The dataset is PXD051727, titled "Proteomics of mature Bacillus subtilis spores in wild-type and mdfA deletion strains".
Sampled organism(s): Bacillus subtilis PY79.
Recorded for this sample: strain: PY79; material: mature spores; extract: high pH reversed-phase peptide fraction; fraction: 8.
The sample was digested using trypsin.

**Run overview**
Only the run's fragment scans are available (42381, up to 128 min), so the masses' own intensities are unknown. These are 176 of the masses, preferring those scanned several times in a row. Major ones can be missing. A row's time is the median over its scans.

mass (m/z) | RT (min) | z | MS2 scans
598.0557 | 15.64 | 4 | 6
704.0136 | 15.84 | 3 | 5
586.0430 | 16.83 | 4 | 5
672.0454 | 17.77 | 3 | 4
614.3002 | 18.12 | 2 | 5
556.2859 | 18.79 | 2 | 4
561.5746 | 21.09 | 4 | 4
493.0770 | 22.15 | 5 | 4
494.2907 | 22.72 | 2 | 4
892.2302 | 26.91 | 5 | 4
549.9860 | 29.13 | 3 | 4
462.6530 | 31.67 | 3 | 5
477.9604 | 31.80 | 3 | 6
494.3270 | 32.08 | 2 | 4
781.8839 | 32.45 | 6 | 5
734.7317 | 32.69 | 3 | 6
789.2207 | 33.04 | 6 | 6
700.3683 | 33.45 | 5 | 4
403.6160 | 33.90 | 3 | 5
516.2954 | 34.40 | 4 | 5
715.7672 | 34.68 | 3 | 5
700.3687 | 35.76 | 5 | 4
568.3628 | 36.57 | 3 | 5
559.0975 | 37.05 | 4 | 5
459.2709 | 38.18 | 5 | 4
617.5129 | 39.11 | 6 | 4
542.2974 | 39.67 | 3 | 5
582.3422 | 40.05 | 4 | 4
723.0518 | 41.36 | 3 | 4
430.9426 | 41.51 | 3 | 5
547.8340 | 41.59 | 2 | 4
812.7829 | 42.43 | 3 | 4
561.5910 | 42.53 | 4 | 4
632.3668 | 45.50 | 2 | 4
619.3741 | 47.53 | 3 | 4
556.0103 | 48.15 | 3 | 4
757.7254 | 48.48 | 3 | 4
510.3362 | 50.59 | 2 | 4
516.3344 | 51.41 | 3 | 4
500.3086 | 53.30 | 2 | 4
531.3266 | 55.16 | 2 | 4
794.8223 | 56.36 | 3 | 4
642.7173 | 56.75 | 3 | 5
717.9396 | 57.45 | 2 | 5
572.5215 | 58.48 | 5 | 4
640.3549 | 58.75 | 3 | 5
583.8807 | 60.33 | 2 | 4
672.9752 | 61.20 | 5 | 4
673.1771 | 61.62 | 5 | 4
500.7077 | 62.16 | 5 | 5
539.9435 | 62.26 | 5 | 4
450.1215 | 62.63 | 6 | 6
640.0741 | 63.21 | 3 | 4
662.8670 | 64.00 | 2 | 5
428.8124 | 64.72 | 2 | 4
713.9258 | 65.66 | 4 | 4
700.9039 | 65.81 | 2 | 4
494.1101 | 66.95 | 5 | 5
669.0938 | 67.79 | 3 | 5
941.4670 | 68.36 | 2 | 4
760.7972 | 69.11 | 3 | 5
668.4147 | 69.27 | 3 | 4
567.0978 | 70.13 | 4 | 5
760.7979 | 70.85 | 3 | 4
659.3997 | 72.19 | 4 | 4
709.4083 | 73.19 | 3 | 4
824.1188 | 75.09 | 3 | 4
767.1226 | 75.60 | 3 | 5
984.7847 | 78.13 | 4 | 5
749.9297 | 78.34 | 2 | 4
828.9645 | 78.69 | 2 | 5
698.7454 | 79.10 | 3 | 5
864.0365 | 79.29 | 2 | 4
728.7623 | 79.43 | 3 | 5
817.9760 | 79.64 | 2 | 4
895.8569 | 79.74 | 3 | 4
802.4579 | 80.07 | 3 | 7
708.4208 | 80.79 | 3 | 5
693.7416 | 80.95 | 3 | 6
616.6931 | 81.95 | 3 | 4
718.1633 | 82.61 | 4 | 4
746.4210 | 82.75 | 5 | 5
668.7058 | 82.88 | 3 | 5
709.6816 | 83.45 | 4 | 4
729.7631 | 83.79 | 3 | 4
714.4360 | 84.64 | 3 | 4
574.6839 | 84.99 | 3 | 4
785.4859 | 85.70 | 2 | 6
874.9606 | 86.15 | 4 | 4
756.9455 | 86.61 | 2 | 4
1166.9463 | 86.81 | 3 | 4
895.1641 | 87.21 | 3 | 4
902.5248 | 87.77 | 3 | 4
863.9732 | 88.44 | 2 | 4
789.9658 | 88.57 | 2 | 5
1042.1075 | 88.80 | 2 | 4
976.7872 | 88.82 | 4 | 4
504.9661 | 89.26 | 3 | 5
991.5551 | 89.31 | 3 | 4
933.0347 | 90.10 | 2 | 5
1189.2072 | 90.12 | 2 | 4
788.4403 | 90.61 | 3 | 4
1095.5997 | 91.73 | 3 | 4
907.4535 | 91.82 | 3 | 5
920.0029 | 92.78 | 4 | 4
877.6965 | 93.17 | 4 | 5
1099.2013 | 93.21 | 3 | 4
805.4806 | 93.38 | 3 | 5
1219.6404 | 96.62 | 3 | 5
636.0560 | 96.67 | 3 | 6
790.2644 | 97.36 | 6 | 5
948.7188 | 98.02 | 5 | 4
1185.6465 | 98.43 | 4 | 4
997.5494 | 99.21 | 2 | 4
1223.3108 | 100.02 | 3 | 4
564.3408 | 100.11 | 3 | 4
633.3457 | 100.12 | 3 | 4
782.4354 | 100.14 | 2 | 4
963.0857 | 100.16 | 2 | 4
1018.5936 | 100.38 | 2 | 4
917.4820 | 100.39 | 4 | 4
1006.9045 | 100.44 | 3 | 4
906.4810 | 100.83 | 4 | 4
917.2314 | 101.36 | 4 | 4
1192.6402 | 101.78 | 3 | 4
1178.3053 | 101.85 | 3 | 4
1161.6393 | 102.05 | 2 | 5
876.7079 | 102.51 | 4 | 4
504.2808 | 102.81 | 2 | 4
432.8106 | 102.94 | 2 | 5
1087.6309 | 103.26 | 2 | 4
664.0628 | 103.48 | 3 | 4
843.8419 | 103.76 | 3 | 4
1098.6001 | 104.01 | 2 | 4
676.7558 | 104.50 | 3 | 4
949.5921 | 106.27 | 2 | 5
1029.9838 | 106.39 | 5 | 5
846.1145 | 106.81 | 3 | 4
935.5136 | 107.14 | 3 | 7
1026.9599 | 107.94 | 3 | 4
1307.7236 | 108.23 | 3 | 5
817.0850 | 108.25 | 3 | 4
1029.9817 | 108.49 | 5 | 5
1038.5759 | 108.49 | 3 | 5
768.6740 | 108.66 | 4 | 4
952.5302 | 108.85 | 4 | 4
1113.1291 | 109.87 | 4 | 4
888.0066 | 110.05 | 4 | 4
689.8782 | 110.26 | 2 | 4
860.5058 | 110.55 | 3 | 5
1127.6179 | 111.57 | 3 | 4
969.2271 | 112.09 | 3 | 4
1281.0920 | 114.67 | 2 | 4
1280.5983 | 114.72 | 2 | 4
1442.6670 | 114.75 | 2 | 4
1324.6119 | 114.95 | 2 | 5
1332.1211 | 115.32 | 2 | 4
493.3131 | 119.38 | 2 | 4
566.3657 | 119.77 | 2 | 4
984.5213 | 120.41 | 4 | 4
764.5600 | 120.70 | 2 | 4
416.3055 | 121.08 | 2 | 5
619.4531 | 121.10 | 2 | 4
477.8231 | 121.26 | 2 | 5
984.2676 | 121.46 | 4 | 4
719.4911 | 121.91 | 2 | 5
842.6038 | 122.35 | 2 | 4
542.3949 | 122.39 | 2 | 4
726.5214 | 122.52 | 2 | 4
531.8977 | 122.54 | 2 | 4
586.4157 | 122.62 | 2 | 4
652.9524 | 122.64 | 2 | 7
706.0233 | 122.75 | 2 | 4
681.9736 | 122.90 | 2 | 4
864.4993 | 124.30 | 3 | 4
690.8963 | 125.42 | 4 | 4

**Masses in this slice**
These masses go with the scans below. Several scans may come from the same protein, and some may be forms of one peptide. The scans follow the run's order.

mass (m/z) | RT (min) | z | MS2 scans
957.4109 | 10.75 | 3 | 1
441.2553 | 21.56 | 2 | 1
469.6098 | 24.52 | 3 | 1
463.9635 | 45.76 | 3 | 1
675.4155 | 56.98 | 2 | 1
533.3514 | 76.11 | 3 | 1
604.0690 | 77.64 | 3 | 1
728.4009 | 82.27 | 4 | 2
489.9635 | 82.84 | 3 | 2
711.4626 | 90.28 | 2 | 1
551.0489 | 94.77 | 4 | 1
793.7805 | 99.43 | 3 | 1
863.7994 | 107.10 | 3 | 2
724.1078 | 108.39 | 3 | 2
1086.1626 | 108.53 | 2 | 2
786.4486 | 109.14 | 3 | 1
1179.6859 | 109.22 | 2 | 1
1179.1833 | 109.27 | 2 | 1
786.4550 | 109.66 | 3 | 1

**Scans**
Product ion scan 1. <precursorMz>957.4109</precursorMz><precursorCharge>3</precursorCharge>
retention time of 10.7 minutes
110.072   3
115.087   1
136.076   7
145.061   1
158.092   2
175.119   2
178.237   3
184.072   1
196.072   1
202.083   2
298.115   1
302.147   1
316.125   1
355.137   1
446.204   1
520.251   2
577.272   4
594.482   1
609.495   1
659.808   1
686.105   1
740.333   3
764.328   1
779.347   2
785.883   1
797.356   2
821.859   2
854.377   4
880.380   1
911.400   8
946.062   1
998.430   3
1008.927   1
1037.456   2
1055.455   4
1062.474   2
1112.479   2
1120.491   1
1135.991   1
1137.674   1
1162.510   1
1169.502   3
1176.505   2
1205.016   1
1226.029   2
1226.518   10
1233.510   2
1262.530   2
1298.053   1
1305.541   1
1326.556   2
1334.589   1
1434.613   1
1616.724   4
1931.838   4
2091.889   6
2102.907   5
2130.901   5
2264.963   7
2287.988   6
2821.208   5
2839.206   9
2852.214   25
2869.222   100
Peak annotations: 175.119 -> y1, 520.251 -> y6, 577.272 -> y7, 740.333 -> y8, 797.356 -> y9, 854.377 -> y10, 911.400 -> y11, 998.430 -> y12, 1055.455 -> y13, 1112.479 -> y14, 1169.502 -> y15, 1226.518 -> y16, 2091.889 -> y26, 202.083 -> b3, 316.125 -> b5, 779.347 -> b9, 1008.927 -> b25^2, 2130.901 -> b27, 158.092 -> y1-17, 302.147 -> y3-17, 446.204 -> y5-17, 2287.988 -> y28-17, 1226.029 -> y29-17^2, 1298.053 -> y31-17^2, 1326.556 -> y32-17^2, 184.072 -> b3-18, 298.115 -> b5-18, 1062.474 -> b12-17, 1176.505 -> b14-17, 2102.907 -> a27, 136.076 -> imm. Y
Best candidate: GGSGGSYGRGSRGGSGGSYGGGGSGGGYGGGSGSR (90%)
Protein: Keratin, type I cytoskeletal 9 (KRT9, P35527, Homo sapiens) (or a close relative), a common contaminant

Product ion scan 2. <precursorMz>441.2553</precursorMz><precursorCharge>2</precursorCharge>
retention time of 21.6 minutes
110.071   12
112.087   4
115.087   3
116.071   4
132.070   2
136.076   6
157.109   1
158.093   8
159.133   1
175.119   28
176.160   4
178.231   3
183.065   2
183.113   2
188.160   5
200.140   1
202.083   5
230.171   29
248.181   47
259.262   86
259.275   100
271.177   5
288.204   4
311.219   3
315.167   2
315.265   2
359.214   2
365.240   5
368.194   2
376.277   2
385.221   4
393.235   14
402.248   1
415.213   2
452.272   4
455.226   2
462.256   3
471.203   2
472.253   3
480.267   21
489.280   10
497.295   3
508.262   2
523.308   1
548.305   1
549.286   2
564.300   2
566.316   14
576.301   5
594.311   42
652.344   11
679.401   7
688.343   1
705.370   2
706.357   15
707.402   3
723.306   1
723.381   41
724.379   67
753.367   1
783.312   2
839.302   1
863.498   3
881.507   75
Peak annotations: none
Best candidate: no peptide assigned

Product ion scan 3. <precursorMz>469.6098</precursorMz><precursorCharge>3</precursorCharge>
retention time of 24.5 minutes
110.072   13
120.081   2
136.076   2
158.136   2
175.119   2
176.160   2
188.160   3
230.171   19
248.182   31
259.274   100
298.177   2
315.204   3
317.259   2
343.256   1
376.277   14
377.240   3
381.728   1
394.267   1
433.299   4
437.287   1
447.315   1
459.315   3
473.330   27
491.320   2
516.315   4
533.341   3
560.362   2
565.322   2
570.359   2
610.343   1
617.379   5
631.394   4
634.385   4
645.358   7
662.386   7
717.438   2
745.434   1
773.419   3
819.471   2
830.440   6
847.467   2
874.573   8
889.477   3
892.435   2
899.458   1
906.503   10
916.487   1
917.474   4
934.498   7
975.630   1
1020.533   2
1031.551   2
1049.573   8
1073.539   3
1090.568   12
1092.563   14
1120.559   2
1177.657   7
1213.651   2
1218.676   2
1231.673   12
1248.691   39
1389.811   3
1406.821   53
Peak annotations: 376.277 -> y1, 473.330 -> y2, 560.362 -> y3, 617.379 -> y4, 377.240 -> b1, 533.341 -> b2, 662.386 -> b3, 847.467 -> b5, 934.498 -> b6, 1031.551 -> b7, 516.315 -> b2-17, 645.358 -> b3-17, 773.419 -> b4-17, 830.440 -> b5-17, 916.487 -> b6-18, 917.474 -> b6-17, 634.385 -> a3, 819.471 -> a5, 906.503 -> a6, 1406.821 -> p, 120.081 -> imm. F, 230.171 -> intact tag
Best candidate: (+229.16)-FREQGSPK(+229.16) (99%)
Protein: Ribosome hibernation promotion factor (hpf, A0AC62A0J9)

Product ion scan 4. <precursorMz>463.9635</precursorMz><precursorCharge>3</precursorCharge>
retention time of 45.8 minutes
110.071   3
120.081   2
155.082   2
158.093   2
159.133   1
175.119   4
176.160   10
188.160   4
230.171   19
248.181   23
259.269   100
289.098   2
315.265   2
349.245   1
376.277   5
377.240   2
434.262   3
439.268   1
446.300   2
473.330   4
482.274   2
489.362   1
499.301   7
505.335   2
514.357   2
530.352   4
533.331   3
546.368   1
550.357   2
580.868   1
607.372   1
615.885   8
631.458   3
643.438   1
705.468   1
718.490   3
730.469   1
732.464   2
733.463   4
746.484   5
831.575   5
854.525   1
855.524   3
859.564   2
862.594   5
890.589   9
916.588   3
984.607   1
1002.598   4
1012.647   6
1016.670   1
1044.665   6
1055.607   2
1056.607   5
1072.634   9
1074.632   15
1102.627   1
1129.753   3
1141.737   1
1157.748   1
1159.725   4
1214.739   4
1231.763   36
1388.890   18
Peak annotations: 175.119 -> y1, 499.301 -> y5, 1012.647 -> y8, 377.240 -> b1, 434.262 -> b2, 533.331 -> b3, 890.589 -> b4, 1044.665 -> b6, 1157.748 -> b7, 158.093 -> y1-17, 482.274 -> y5-17, 349.245 -> a1, 505.335 -> a3, 862.594 -> a4, 1016.670 -> a6, 1129.753 -> a7, 1388.890 -> p, 120.081 -> imm. F, 230.171 -> intact tag
Best candidate: (+229.16)-FGVK(+229.16)PGLGR with an M+1 precursor (90%)
Protein: Dihydrofolate synthase/folylpolyglutamate synthase (folC, Q05865)

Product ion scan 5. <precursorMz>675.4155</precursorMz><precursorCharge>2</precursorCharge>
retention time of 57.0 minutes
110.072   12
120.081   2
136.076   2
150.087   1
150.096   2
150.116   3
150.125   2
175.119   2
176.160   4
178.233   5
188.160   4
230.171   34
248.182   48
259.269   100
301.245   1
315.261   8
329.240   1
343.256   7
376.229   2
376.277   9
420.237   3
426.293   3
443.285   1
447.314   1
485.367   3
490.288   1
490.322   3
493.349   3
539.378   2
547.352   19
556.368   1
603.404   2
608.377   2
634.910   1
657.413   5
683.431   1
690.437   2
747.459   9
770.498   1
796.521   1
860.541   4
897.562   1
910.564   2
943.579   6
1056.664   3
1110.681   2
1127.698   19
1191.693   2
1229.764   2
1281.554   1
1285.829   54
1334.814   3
Peak annotations: 376.277 -> y1, 490.322 -> y2, 603.404 -> y3, 690.437 -> y4, 747.459 -> y5, 860.541 -> y6, 343.256 -> b1, 490.288 -> b2, 943.579 -> y7-64, 426.293 -> b2-64, 539.378 -> b3-64, 683.431 -> b5-64, 796.521 -> b6-64, 910.564 -> b7-64, 315.261 -> a1, 230.171 -> intact tag
Best candidate: (+229.16)-LM(+15.99)IGSINK(+229.16) (90%)
Protein: Putative glycerophosphodiester phosphodiesterase YhdW (yhdW, O07592)

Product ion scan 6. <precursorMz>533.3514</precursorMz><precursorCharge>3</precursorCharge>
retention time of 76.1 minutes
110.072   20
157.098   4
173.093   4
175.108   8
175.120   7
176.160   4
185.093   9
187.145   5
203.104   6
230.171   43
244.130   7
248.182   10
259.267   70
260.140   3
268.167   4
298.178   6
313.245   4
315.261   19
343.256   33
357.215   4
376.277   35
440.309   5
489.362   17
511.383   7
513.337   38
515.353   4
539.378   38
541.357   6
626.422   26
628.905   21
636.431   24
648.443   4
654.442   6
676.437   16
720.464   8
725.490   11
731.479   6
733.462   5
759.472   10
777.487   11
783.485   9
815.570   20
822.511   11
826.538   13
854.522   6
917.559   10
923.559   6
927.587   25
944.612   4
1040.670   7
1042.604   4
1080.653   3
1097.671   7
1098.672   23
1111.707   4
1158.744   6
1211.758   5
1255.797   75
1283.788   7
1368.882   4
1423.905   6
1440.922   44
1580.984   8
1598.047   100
Peak annotations: 175.120 -> y1, 815.570 -> y5, 944.612 -> y6, 1158.744 -> y8, 1255.797 -> y9, 343.256 -> b1, 440.309 -> b2, 541.357 -> b3, 654.442 -> b4, 783.485 -> b5, 854.522 -> b6, 515.353 -> y2-17, 927.587 -> y6-17, 1040.670 -> y7-17, 636.431 -> b4-18, 315.261 -> a1, 1598.047 -> p, 230.171 -> intact tag
Best candidate: (+229.16)-IPTLEAVLK(+229.16)R (99%)
Protein: Putative glycerophosphodiester phosphodiesterase YhdW (yhdW, O07592)
Likely interfering peptide: (+229.16)-IPVHTWFIK(+229.16) [z=3] - 376.277 -> y1, 489.362 -> y2, 539.378 -> b3, 676.437 -> b4, 777.487 -> b5, 822.511 -> y4, 923.559 -> y5

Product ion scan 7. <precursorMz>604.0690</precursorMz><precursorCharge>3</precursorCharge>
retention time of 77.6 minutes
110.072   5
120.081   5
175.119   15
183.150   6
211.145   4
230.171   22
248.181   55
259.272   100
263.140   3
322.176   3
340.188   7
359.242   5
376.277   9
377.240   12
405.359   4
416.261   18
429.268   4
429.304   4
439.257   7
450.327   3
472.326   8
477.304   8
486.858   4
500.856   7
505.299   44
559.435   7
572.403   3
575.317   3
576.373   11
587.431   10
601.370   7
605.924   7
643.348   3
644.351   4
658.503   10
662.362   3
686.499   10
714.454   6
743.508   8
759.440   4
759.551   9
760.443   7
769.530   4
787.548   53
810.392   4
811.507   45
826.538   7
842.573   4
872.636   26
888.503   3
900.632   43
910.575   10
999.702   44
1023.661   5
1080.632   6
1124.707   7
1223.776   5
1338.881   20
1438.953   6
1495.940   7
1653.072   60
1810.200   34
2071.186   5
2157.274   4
Peak annotations: 175.119 -> y1, 472.326 -> y4, 601.370 -> y5, 714.454 -> y6, 811.507 -> y7, 910.575 -> y8, 1023.661 -> y9, 1124.707 -> y10, 1223.776 -> y11, 587.431 -> b1, 686.499 -> b2, 787.548 -> b3, 900.632 -> b4, 999.702 -> b5, 1338.881 -> b8, 769.530 -> b3-18, 559.435 -> a1, 658.503 -> a2, 759.551 -> a3, 872.636 -> a4, 1810.200 -> p, 322.176 -> internal-PLE-18, 340.188 -> internal-PLE, 439.257 -> internal-VPLE, 230.171 -> intact tag
Best candidate: (+229.16)-K(+229.16)VTIVPLEVVVR (99%)
Protein: Phosphoribosylaminoimidazole-succinocarboxamide synthase (purC, P12046)

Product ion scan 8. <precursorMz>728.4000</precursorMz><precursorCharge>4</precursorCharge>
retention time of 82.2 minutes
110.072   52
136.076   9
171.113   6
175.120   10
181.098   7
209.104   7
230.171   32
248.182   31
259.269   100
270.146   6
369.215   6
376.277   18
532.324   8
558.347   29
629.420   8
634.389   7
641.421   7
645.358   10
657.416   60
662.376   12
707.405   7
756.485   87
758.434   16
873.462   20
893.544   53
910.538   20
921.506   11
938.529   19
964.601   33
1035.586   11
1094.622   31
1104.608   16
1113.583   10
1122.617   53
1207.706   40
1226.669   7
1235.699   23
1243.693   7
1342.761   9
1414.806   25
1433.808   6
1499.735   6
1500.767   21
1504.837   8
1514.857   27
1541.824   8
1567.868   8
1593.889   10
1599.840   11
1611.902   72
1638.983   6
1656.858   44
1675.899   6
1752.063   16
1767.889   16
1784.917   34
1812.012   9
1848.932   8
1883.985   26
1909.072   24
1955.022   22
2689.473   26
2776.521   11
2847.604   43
Peak annotations: 175.120 -> y1, 1675.899 -> y15, 938.529 -> b5, 1035.586 -> b6, 1122.617 -> b7, 1235.699 -> b8, 1433.808 -> b10, 1504.837 -> b11, 873.462 -> y8-64, 1243.693 -> y11-64, 1342.761 -> y12-64, 1611.902 -> y15-64, 1812.012 -> y17-64, 1909.072 -> y18-64, 645.358 -> b3-17, 758.434 -> b4-17, 921.506 -> b5-17, 1104.608 -> b7-18, 634.389 -> a3, 910.538 -> a5, 1094.622 -> a7, 1207.706 -> a8, 136.076 -> imm. Y, 230.171 -> intact tag
Best candidate: (+229.16)-FRELYPSIPTAVITRPNFGM(+15.99)LSR (90%)
Protein: Putative glycerophosphodiester phosphodiesterase YhdW (yhdW, O07592)

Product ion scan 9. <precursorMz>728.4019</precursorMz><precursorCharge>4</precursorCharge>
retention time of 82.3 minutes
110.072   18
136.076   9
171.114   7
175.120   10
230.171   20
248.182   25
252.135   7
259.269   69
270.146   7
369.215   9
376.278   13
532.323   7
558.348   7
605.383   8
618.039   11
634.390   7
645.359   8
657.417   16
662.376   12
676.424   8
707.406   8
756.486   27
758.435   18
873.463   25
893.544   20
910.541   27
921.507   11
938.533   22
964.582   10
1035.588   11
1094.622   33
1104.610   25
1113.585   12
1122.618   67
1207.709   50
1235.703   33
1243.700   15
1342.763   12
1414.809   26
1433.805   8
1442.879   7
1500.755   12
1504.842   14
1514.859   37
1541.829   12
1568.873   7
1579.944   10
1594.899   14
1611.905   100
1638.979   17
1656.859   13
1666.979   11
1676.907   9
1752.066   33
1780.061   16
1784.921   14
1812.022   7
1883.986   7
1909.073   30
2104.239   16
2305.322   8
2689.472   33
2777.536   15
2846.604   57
Same precursor as scan 8 and at about the same time. Recurring here: that scan's b5, b6, b7, b8, b10, b11 and y1.
Peak annotations: 175.120 -> y1, 938.533 -> b5, 1035.588 -> b6, 1122.618 -> b7, 1235.703 -> b8, 1433.805 -> b10, 1504.842 -> b11, 873.463 -> y8-64, 1243.700 -> y11-64, 1342.763 -> y12-64, 1514.859 -> y14-64, 1611.905 -> y15-64, 1812.022 -> y17-64, 1909.073 -> y18-64, 645.359 -> b3-17, 921.507 -> b5-17, 1104.610 -> b7-18, 634.390 -> a3, 910.541 -> a5, 1094.622 -> a7, 1207.709 -> a8, 252.135 -> internal-PTA-18, 270.146 -> internal-PTA, 369.215 -> internal-PTAV, 136.076 -> imm. Y, 230.171 -> intact tag
Best candidate: (+229.16)-FRELYPSIPTAVITRPNFGM(+15.99)LSR (90%)
Protein: Putative glycerophosphodiester phosphodiesterase YhdW (yhdW, O07592)

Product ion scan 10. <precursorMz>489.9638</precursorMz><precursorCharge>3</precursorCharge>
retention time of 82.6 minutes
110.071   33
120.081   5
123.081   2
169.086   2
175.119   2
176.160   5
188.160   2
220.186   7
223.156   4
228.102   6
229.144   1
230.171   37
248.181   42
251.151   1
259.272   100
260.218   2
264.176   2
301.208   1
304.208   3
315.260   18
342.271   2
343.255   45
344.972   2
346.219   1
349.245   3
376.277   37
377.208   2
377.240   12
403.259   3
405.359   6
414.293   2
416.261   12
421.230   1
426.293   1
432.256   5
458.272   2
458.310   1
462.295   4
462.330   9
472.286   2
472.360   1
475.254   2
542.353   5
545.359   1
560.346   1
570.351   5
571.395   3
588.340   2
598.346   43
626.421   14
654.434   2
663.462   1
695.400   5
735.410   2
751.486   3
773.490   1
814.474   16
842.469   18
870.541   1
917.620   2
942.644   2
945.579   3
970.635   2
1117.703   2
Peak annotations: none
Best candidate: no reliable match

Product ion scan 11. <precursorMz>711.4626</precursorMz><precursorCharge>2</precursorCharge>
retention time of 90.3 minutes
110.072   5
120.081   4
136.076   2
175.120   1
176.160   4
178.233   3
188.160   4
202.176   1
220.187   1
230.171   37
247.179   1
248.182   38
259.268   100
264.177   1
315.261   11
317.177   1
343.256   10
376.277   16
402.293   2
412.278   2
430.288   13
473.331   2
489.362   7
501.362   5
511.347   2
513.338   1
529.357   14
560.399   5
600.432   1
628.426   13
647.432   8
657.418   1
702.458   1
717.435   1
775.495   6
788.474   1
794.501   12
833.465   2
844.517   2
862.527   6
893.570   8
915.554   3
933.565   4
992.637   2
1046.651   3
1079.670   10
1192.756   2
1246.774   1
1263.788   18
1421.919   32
Peak annotations: 376.277 -> y1, 489.362 -> y2, 560.399 -> y3, 647.432 -> y4, 794.501 -> y5, 893.570 -> y6, 992.637 -> y7, 1079.670 -> y8, 343.256 -> b1, 430.288 -> b2, 529.357 -> b3, 628.426 -> b4, 775.495 -> b5, 862.527 -> b6, 933.565 -> b7, 1046.651 -> b8, 412.278 -> b2-18, 511.347 -> b3-18, 844.517 -> b6-18, 915.554 -> b7-18, 315.261 -> a1, 402.293 -> a2, 501.362 -> a3, 600.432 -> a4, 702.458 -> p-18^2, 1421.919 -> p, 120.081 -> imm. F, 230.171 -> intact tag
Best candidate: (+229.16)-ISVVFSALK(+229.16) (99%)
Protein: Dihydrofolate synthase/folylpolyglutamate synthase (folC, Q05865)

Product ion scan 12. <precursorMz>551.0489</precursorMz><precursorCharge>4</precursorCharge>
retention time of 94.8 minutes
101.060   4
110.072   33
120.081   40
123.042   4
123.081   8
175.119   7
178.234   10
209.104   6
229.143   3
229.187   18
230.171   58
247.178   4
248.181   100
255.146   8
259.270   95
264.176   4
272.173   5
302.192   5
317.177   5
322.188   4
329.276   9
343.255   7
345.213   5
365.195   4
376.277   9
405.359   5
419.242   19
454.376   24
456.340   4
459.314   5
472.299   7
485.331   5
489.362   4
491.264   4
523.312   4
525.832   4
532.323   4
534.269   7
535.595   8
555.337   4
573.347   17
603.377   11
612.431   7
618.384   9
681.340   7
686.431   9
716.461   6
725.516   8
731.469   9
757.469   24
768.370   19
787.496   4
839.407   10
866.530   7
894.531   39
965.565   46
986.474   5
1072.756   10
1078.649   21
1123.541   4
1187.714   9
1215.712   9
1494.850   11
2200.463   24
Peak annotations: 175.119 -> y1, 272.173 -> y2, 419.242 -> y3, 534.269 -> y4, 681.340 -> y5, 768.370 -> y6, 839.407 -> y7, 986.474 -> y8, 1123.541 -> y9, 343.255 -> b1, 472.299 -> b2, 573.347 -> b3, 686.431 -> b4, 757.469 -> b5, 894.531 -> b6, 965.565 -> b7, 1078.649 -> b8, 1215.712 -> b9, 255.146 -> y2-17, 555.337 -> b3-18, 866.530 -> a6, 1187.714 -> a9, 322.188 -> internal-IAH, 110.072 -> imm. H, 120.081 -> imm. F, 230.171 -> intact tag
Best candidate: (+229.16)-LETIAHAIHFASFDFPR (99%)
Protein: Dihydrofolate synthase/folylpolyglutamate synthase (folC, Q05865)

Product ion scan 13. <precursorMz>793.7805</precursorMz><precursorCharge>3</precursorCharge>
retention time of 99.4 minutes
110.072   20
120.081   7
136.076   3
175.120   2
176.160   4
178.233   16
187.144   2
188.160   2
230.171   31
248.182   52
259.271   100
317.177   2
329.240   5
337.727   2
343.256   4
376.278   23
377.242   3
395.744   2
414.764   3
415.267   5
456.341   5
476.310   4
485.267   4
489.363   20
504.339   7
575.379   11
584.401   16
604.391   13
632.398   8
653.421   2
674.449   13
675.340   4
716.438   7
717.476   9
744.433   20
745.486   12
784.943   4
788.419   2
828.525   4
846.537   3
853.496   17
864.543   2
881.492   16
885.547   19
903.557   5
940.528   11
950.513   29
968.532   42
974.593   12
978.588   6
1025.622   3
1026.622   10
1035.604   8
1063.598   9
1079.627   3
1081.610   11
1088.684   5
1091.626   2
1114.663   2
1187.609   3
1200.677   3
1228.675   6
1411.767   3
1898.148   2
Peak annotations: 376.278 -> y1, 489.363 -> y2, 604.391 -> y3, 717.476 -> y4, 864.543 -> y5, 978.588 -> y6, 1079.627 -> y7, 343.256 -> b1, 456.341 -> b2, 584.401 -> b3, 744.433 -> b4, 881.492 -> b5, 968.532 -> b6, 1081.610 -> b7, 1228.675 -> b8, 846.537 -> y5-18, 950.513 -> b6-18, 1063.598 -> b7-18, 716.438 -> a4, 853.496 -> a5, 940.528 -> a6, 1200.677 -> a8, 110.072 -> imm. H, 120.081 -> imm. F, 230.171 -> intact tag
Best candidate: (+229.16)-LLQC(+57.02)HSLFATNFLDLK(+229.16) with an M+1 precursor (99%)
Protein: Regulatory protein RapF (rapF, P71002)

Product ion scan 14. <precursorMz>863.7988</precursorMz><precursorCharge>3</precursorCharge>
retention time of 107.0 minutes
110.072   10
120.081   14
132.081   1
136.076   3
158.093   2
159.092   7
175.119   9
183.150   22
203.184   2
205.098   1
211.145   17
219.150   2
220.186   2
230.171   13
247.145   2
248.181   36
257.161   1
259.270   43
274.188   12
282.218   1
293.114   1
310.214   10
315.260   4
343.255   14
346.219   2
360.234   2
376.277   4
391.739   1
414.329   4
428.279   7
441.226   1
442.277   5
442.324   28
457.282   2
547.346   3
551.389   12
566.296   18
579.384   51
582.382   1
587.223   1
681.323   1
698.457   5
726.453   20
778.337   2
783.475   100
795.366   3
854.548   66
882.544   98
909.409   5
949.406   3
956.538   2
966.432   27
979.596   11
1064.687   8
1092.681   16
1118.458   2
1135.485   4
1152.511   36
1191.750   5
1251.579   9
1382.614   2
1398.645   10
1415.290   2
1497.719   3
Peak annotations: 175.119 -> y1, 274.188 -> y2, 566.296 -> y4, 681.323 -> y5, 795.366 -> y6, 909.409 -> y7, 966.432 -> y8, 1152.511 -> y9, 1251.579 -> y10, 1398.645 -> y11, 1497.719 -> y12, 343.255 -> b1, 442.324 -> b2, 579.384 -> b3, 726.453 -> b4, 783.475 -> b5, 882.544 -> b6, 979.596 -> b7, 1092.681 -> b8, 1191.750 -> b9, 158.093 -> y1-17, 257.161 -> y2-17, 778.337 -> y6-17, 949.406 -> y8-17, 1135.485 -> y9-17, 315.260 -> a1, 414.329 -> a2, 551.389 -> a3, 698.457 -> a4, 854.548 -> a6, 1064.687 -> a8, 183.150 -> internal-PI-28, 205.098 -> internal-FG, 211.145 -> internal-PI, 219.150 -> internal-VF-28, 247.145 -> internal-VF, 293.114 -> internal-YE, 310.214 -> internal-VPI, 441.226 -> internal-VHFG, 457.282 -> internal-PIVF, 110.072 -> imm. H, 120.081 -> imm. F, 136.076 -> imm. Y, 159.092 -> imm. W, 230.171 -> intact tag
Best candidate: (+229.16)-LVHFGVPIVFVWGNNDYEVR (99%)
Protein: Uncharacterized protein YpbG (ypbG, P50733)

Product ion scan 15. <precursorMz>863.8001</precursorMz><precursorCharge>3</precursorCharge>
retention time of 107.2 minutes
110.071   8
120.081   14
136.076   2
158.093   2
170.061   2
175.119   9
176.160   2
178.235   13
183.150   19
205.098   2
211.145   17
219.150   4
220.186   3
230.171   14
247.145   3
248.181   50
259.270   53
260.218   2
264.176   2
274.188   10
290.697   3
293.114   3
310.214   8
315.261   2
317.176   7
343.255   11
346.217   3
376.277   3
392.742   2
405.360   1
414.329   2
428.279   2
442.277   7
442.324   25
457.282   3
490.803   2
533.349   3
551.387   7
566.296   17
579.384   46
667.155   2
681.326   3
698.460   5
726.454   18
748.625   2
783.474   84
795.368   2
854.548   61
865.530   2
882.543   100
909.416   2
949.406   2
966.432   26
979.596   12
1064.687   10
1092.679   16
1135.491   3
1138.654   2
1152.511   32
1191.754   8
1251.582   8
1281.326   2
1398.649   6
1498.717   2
The same precursor as scan 14 and at about the same time. Shared peaks include that scan's y4, y5, y6, y7, y8, y9, y10 and y11.
Peak annotations: 175.119 -> y1, 274.188 -> y2, 566.296 -> y4, 681.326 -> y5, 795.368 -> y6, 909.416 -> y7, 966.432 -> y8, 1152.511 -> y9, 1251.582 -> y10, 1398.649 -> y11, 343.255 -> b1, 442.324 -> b2, 579.384 -> b3, 726.454 -> b4, 783.474 -> b5, 882.543 -> b6, 979.596 -> b7, 1092.679 -> b8, 1191.754 -> b9, 158.093 -> y1-17, 949.406 -> y8-17, 1135.491 -> y9-17, 315.261 -> a1, 414.329 -> a2, 551.387 -> a3, 698.460 -> a4, 854.548 -> a6, 1064.687 -> a8, 183.150 -> internal-PI-28, 205.098 -> internal-FG, 211.145 -> internal-PI, 219.150 -> internal-VF-28, 247.145 -> internal-VF, 293.114 -> internal-YE, 310.214 -> internal-VPI, 457.282 -> internal-PIVF, 110.071 -> imm. H, 120.081 -> imm. F, 136.076 -> imm. Y, 230.171 -> intact tag
Best candidate: (+229.16)-LVHFGVPIVFVWGNNDYEVR (99%)
Protein: Uncharacterized protein YpbG (ypbG, P50733)

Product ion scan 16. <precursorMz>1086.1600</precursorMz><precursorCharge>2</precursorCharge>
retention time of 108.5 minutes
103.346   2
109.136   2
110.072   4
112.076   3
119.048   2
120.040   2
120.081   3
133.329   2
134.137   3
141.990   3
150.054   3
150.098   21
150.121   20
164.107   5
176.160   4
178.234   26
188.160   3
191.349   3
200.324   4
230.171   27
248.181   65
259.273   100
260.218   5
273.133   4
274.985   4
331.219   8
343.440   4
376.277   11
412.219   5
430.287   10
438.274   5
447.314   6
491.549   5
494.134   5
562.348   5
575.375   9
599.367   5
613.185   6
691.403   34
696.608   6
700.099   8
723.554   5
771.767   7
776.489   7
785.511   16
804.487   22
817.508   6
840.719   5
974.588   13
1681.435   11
Peak annotations: 376.277 -> y1, 447.314 -> y2, 575.375 -> y3, 785.511 -> y5, 331.219 -> b1, 430.287 -> b2, 691.403 -> b4, 804.487 -> b5, 974.588 -> b7, 776.489 -> a5, 412.219 -> internal-PLSN, 120.081 -> imm. F, 230.171 -> intact tag
Best candidate: (+229.16)-TVFNLLGPLSNPLQAK(+229.16) with an M+1 precursor (98%)
Protein: Anthranilate phosphoribosyltransferase (trpD, P03947)

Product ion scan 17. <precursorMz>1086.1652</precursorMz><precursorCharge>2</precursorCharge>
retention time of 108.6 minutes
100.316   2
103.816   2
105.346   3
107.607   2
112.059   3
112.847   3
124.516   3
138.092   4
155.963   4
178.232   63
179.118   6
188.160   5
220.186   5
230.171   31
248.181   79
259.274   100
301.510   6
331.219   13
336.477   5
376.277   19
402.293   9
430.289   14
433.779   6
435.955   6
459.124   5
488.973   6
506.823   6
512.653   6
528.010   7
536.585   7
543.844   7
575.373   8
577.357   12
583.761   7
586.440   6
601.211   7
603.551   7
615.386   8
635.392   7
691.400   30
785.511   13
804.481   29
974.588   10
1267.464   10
Peak annotations: 376.277 -> y1, 575.373 -> y3, 785.511 -> y5, 331.219 -> b1, 430.289 -> b2, 577.357 -> b3, 691.400 -> b4, 804.481 -> b5, 974.588 -> b7, 402.293 -> a2, 230.171 -> intact tag
Best candidate: (+229.16)-TVFNLLGPLSNPLQAK(+229.16) with an M+1 precursor (90%)
Protein: Anthranilate phosphoribosyltransferase (trpD, P03947)

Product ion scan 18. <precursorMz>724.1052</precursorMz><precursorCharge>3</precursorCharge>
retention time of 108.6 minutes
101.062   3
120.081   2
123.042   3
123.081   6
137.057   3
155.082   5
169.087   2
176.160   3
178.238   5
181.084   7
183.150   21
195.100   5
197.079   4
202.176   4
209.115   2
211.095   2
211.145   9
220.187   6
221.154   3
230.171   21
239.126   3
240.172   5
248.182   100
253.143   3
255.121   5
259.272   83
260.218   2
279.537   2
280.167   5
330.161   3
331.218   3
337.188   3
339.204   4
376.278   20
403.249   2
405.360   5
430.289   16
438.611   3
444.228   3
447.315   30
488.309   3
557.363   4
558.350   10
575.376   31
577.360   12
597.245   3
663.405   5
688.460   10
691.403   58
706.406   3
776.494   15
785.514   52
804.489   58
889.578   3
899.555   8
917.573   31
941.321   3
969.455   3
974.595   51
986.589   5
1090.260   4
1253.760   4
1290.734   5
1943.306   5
Peak annotations: 376.278 -> y1, 447.315 -> y2, 575.376 -> y3, 688.460 -> y4, 785.514 -> y5, 899.555 -> y6, 986.589 -> y7, 1253.760 -> y10, 331.218 -> b1, 430.289 -> b2, 577.360 -> b3, 691.403 -> b4, 804.489 -> b5, 917.573 -> b6, 974.595 -> b7, 557.363 -> y3-18, 558.350 -> y3-17, 663.405 -> a4, 776.494 -> a5, 889.578 -> a6, 155.082 -> internal-GP, 183.150 -> internal-PL-28, 211.145 -> internal-PL, 339.204 -> internal-PLQ, 120.081 -> imm. F, 230.171 -> intact tag
Best candidate: (+229.16)-TVFNLLGPLSNPLQAK(+229.16) (99%)
Protein: Anthranilate phosphoribosyltransferase (trpD, P03947)

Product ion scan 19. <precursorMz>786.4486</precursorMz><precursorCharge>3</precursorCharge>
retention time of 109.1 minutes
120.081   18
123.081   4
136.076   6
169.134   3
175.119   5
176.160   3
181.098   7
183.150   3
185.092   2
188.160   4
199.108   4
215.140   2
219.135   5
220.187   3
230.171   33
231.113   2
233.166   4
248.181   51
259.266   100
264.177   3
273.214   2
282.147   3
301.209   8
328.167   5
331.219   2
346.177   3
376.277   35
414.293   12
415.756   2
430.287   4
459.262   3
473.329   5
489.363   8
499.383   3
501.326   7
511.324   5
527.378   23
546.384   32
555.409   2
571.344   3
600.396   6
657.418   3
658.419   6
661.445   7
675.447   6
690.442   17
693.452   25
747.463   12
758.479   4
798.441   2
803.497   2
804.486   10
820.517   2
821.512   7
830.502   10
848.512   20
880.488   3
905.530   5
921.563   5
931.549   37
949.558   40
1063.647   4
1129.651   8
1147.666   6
Peak annotations: 376.277 -> y1, 489.363 -> y2, 546.384 -> y3, 693.452 -> y4, 821.512 -> y5, 1063.647 -> y7, 301.209 -> b1, 414.293 -> b2, 527.378 -> b3, 690.442 -> b4, 747.463 -> b5, 848.512 -> b6, 949.558 -> b7, 1147.666 -> b9, 675.447 -> y4-18, 804.486 -> y5-17, 830.502 -> b6-18, 931.549 -> b7-18, 1129.651 -> b9-18, 273.214 -> a1, 499.383 -> a3, 820.517 -> a6, 921.563 -> a7, 181.098 -> internal-TP-18, 199.108 -> internal-TP, 328.167 -> internal-PTF-18, 346.177 -> internal-PTF, 459.262 -> internal-PTFL, 120.081 -> imm. F, 136.076 -> imm. Y, 230.171 -> intact tag
Best candidate: (+229.16)-AILYGTTPTFLEQFGLK(+229.16) (90%)
Protein: Segregation and condensation protein B (scpB, P35155)

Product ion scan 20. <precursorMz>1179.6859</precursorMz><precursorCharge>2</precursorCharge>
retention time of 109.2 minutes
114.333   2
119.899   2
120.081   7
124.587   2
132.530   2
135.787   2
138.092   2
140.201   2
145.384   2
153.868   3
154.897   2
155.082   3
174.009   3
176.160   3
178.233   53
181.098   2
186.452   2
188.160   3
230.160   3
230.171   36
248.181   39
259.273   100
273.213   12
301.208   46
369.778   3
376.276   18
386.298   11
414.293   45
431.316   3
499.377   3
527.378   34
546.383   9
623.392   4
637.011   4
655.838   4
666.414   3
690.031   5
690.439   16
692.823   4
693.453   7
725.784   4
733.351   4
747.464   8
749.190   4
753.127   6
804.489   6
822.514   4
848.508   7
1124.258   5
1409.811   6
Peak annotations: 376.276 -> y1, 546.383 -> y3, 693.453 -> y4, 301.208 -> b1, 414.293 -> b2, 527.378 -> b3, 690.439 -> b4, 747.464 -> b5, 848.508 -> b6, 804.489 -> y5-17, 273.213 -> a1, 386.298 -> a2, 499.377 -> a3, 120.081 -> imm. F, 230.171 -> intact tag
Best candidate: (+229.16)-AILYGTTPTFLEQFGLK(+229.16) with an M+1 precursor (95%)
Protein: Segregation and condensation protein B (scpB, P35155)

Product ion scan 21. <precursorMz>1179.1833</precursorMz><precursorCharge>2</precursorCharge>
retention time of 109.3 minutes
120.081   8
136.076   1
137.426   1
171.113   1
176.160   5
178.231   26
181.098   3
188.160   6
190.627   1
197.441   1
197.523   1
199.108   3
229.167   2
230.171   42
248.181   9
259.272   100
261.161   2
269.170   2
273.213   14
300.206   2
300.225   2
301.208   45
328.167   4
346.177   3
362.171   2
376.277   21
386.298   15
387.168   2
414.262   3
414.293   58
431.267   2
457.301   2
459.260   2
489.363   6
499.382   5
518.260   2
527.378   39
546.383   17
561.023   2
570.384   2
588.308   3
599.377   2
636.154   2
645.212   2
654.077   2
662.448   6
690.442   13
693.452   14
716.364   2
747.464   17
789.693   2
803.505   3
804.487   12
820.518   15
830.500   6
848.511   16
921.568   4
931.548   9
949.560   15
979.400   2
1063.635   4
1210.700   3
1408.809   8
The same neutral mass as scan 19, at another charge and at about the same time. Shared peaks include scan 19's b5, b6, b7, y1, y2, y3, y4 and y7.
Peak annotations: 376.277 -> y1, 489.363 -> y2, 546.383 -> y3, 693.452 -> y4, 1063.635 -> y7, 1210.700 -> y8, 1408.809 -> y10, 301.208 -> b1, 414.293 -> b2, 527.378 -> b3, 690.442 -> b4, 747.464 -> b5, 848.511 -> b6, 949.560 -> b7, 804.487 -> y5-17, 830.500 -> b6-18, 931.548 -> b7-18, 273.213 -> a1, 386.298 -> a2, 499.382 -> a3, 662.448 -> a4, 820.518 -> a6, 921.568 -> a7, 171.113 -> internal-GL, 181.098 -> internal-TP-18, 199.108 -> internal-TP, 261.161 -> internal-FL, 328.167 -> internal-PTF-18, 346.177 -> internal-PTF, 459.260 -> internal-PTFL, 518.260 -> internal-FLEQ, 588.308 -> internal-PTFLE, 716.364 -> internal-PTFLEQ, 120.081 -> imm. F, 136.076 -> imm. Y, 230.171 -> intact tag
Best candidate: (+229.16)-AILYGTTPTFLEQFGLK(+229.16) (99%)
Protein: Segregation and condensation protein B (scpB, P35155)

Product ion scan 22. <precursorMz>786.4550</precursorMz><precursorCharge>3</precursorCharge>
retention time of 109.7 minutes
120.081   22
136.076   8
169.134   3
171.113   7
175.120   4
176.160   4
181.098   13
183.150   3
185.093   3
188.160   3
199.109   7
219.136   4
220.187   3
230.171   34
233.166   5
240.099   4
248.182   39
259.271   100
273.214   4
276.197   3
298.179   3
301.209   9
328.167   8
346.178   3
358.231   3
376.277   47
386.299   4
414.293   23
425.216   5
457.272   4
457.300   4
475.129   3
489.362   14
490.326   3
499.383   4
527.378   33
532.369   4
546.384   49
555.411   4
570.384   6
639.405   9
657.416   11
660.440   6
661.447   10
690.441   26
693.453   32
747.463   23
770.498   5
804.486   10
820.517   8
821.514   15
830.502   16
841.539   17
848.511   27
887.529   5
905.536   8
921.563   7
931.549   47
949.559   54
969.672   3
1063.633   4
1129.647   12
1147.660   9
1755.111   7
Same neutral mass as scan 21, in a different charge state and at about the same time. The peaks in common include scan 21's b5, b6, b7, y1, y2, y3, y4 and y7.
Peak annotations: 376.277 -> y1, 489.362 -> y2, 546.384 -> y3, 693.453 -> y4, 821.514 -> y5, 1063.633 -> y7, 301.209 -> b1, 414.293 -> b2, 527.378 -> b3, 690.441 -> b4, 747.463 -> b5, 848.511 -> b6, 949.559 -> b7, 1147.660 -> b9, 804.486 -> y5-17, 830.502 -> b6-18, 931.549 -> b7-18, 1129.647 -> b9-18, 273.214 -> a1, 386.299 -> a2, 499.383 -> a3, 820.517 -> a6, 921.563 -> a7, 171.113 -> internal-GL, 181.098 -> internal-TP-18, 199.109 -> internal-TP, 328.167 -> internal-PTF-18, 346.178 -> internal-PTF, 120.081 -> imm. F, 136.076 -> imm. Y, 230.171 -> intact tag
Best candidate: (+229.16)-AILYGTTPTFLEQFGLK(+229.16) (99%)
Protein: Segregation and condensation protein B (scpB, P35155)

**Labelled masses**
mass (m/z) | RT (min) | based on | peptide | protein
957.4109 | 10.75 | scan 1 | GGSGGSYGRGSRGGSGGSYGGGGSGGGYGGGSGSR | KRT9 of Homo sapiens (or a close relative), a contaminant
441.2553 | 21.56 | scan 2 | unlabelled | -
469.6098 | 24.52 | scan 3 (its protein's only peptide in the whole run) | (+229.16)-FREQGSPK(+229.16) | hpf (rests on one peptide)
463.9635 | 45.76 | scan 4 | (+229.16)-FGVK(+229.16)PGLGR with an M+1 precursor | folC
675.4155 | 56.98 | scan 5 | (+229.16)-LM(+15.99)IGSINK(+229.16) | yhdW
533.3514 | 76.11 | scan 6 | (+229.16)-IPTLEAVLK(+229.16)R | yhdW
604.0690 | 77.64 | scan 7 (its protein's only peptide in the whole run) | (+229.16)-K(+229.16)VTIVPLEVVVR | purC (rests on one peptide)
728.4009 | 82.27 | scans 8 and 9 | (+229.16)-FRELYPSIPTAVITRPNFGM(+15.99)LSR | yhdW
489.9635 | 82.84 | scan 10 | unlabelled | -
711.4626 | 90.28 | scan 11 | (+229.16)-ISVVFSALK(+229.16) | folC
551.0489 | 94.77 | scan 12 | (+229.16)-LETIAHAIHFASFDFPR | folC
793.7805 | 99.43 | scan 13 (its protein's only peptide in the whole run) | (+229.16)-LLQC(+57.02)HSLFATNFLDLK(+229.16) with an M+1 precursor | rapF (rests on one peptide)
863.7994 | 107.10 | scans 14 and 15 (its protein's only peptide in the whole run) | (+229.16)-LVHFGVPIVFVWGNNDYEVR | ypbG (rests on one peptide)
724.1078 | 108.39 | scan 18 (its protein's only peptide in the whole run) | (+229.16)-TVFNLLGPLSNPLQAK(+229.16) | trpD (rests on one peptide)
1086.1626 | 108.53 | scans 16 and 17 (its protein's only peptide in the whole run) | (+229.16)-TVFNLLGPLSNPLQAK(+229.16) with an M+1 precursor | trpD (rests on one peptide)
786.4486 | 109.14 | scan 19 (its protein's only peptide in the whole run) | (+229.16)-AILYGTTPTFLEQFGLK(+229.16) | scpB (rests on one peptide)
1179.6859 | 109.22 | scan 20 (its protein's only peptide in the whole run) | (+229.16)-AILYGTTPTFLEQFGLK(+229.16) with an M+1 precursor | scpB (rests on one peptide)
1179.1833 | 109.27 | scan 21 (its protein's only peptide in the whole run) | (+229.16)-AILYGTTPTFLEQFGLK(+229.16) | scpB (rests on one peptide)
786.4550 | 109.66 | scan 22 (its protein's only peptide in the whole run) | (+229.16)-AILYGTTPTFLEQFGLK(+229.16) | scpB (rests on one peptide)

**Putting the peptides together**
- Scans 4, 11 and 12: 3 peptides of Dihydrofolate synthase/folylpolyglutamate synthase (folC, Q05865). These scans cover residues 18-26, 339-347 and 358-374 of its 430 residues.
- Scans 5, 6, 8 and 9: 3 peptides of Putative glycerophosphodiester phosphodiesterase YhdW (yhdW, O07592). These scans cover residues 88-97, 147-169 and 192-199 of its 243 residues.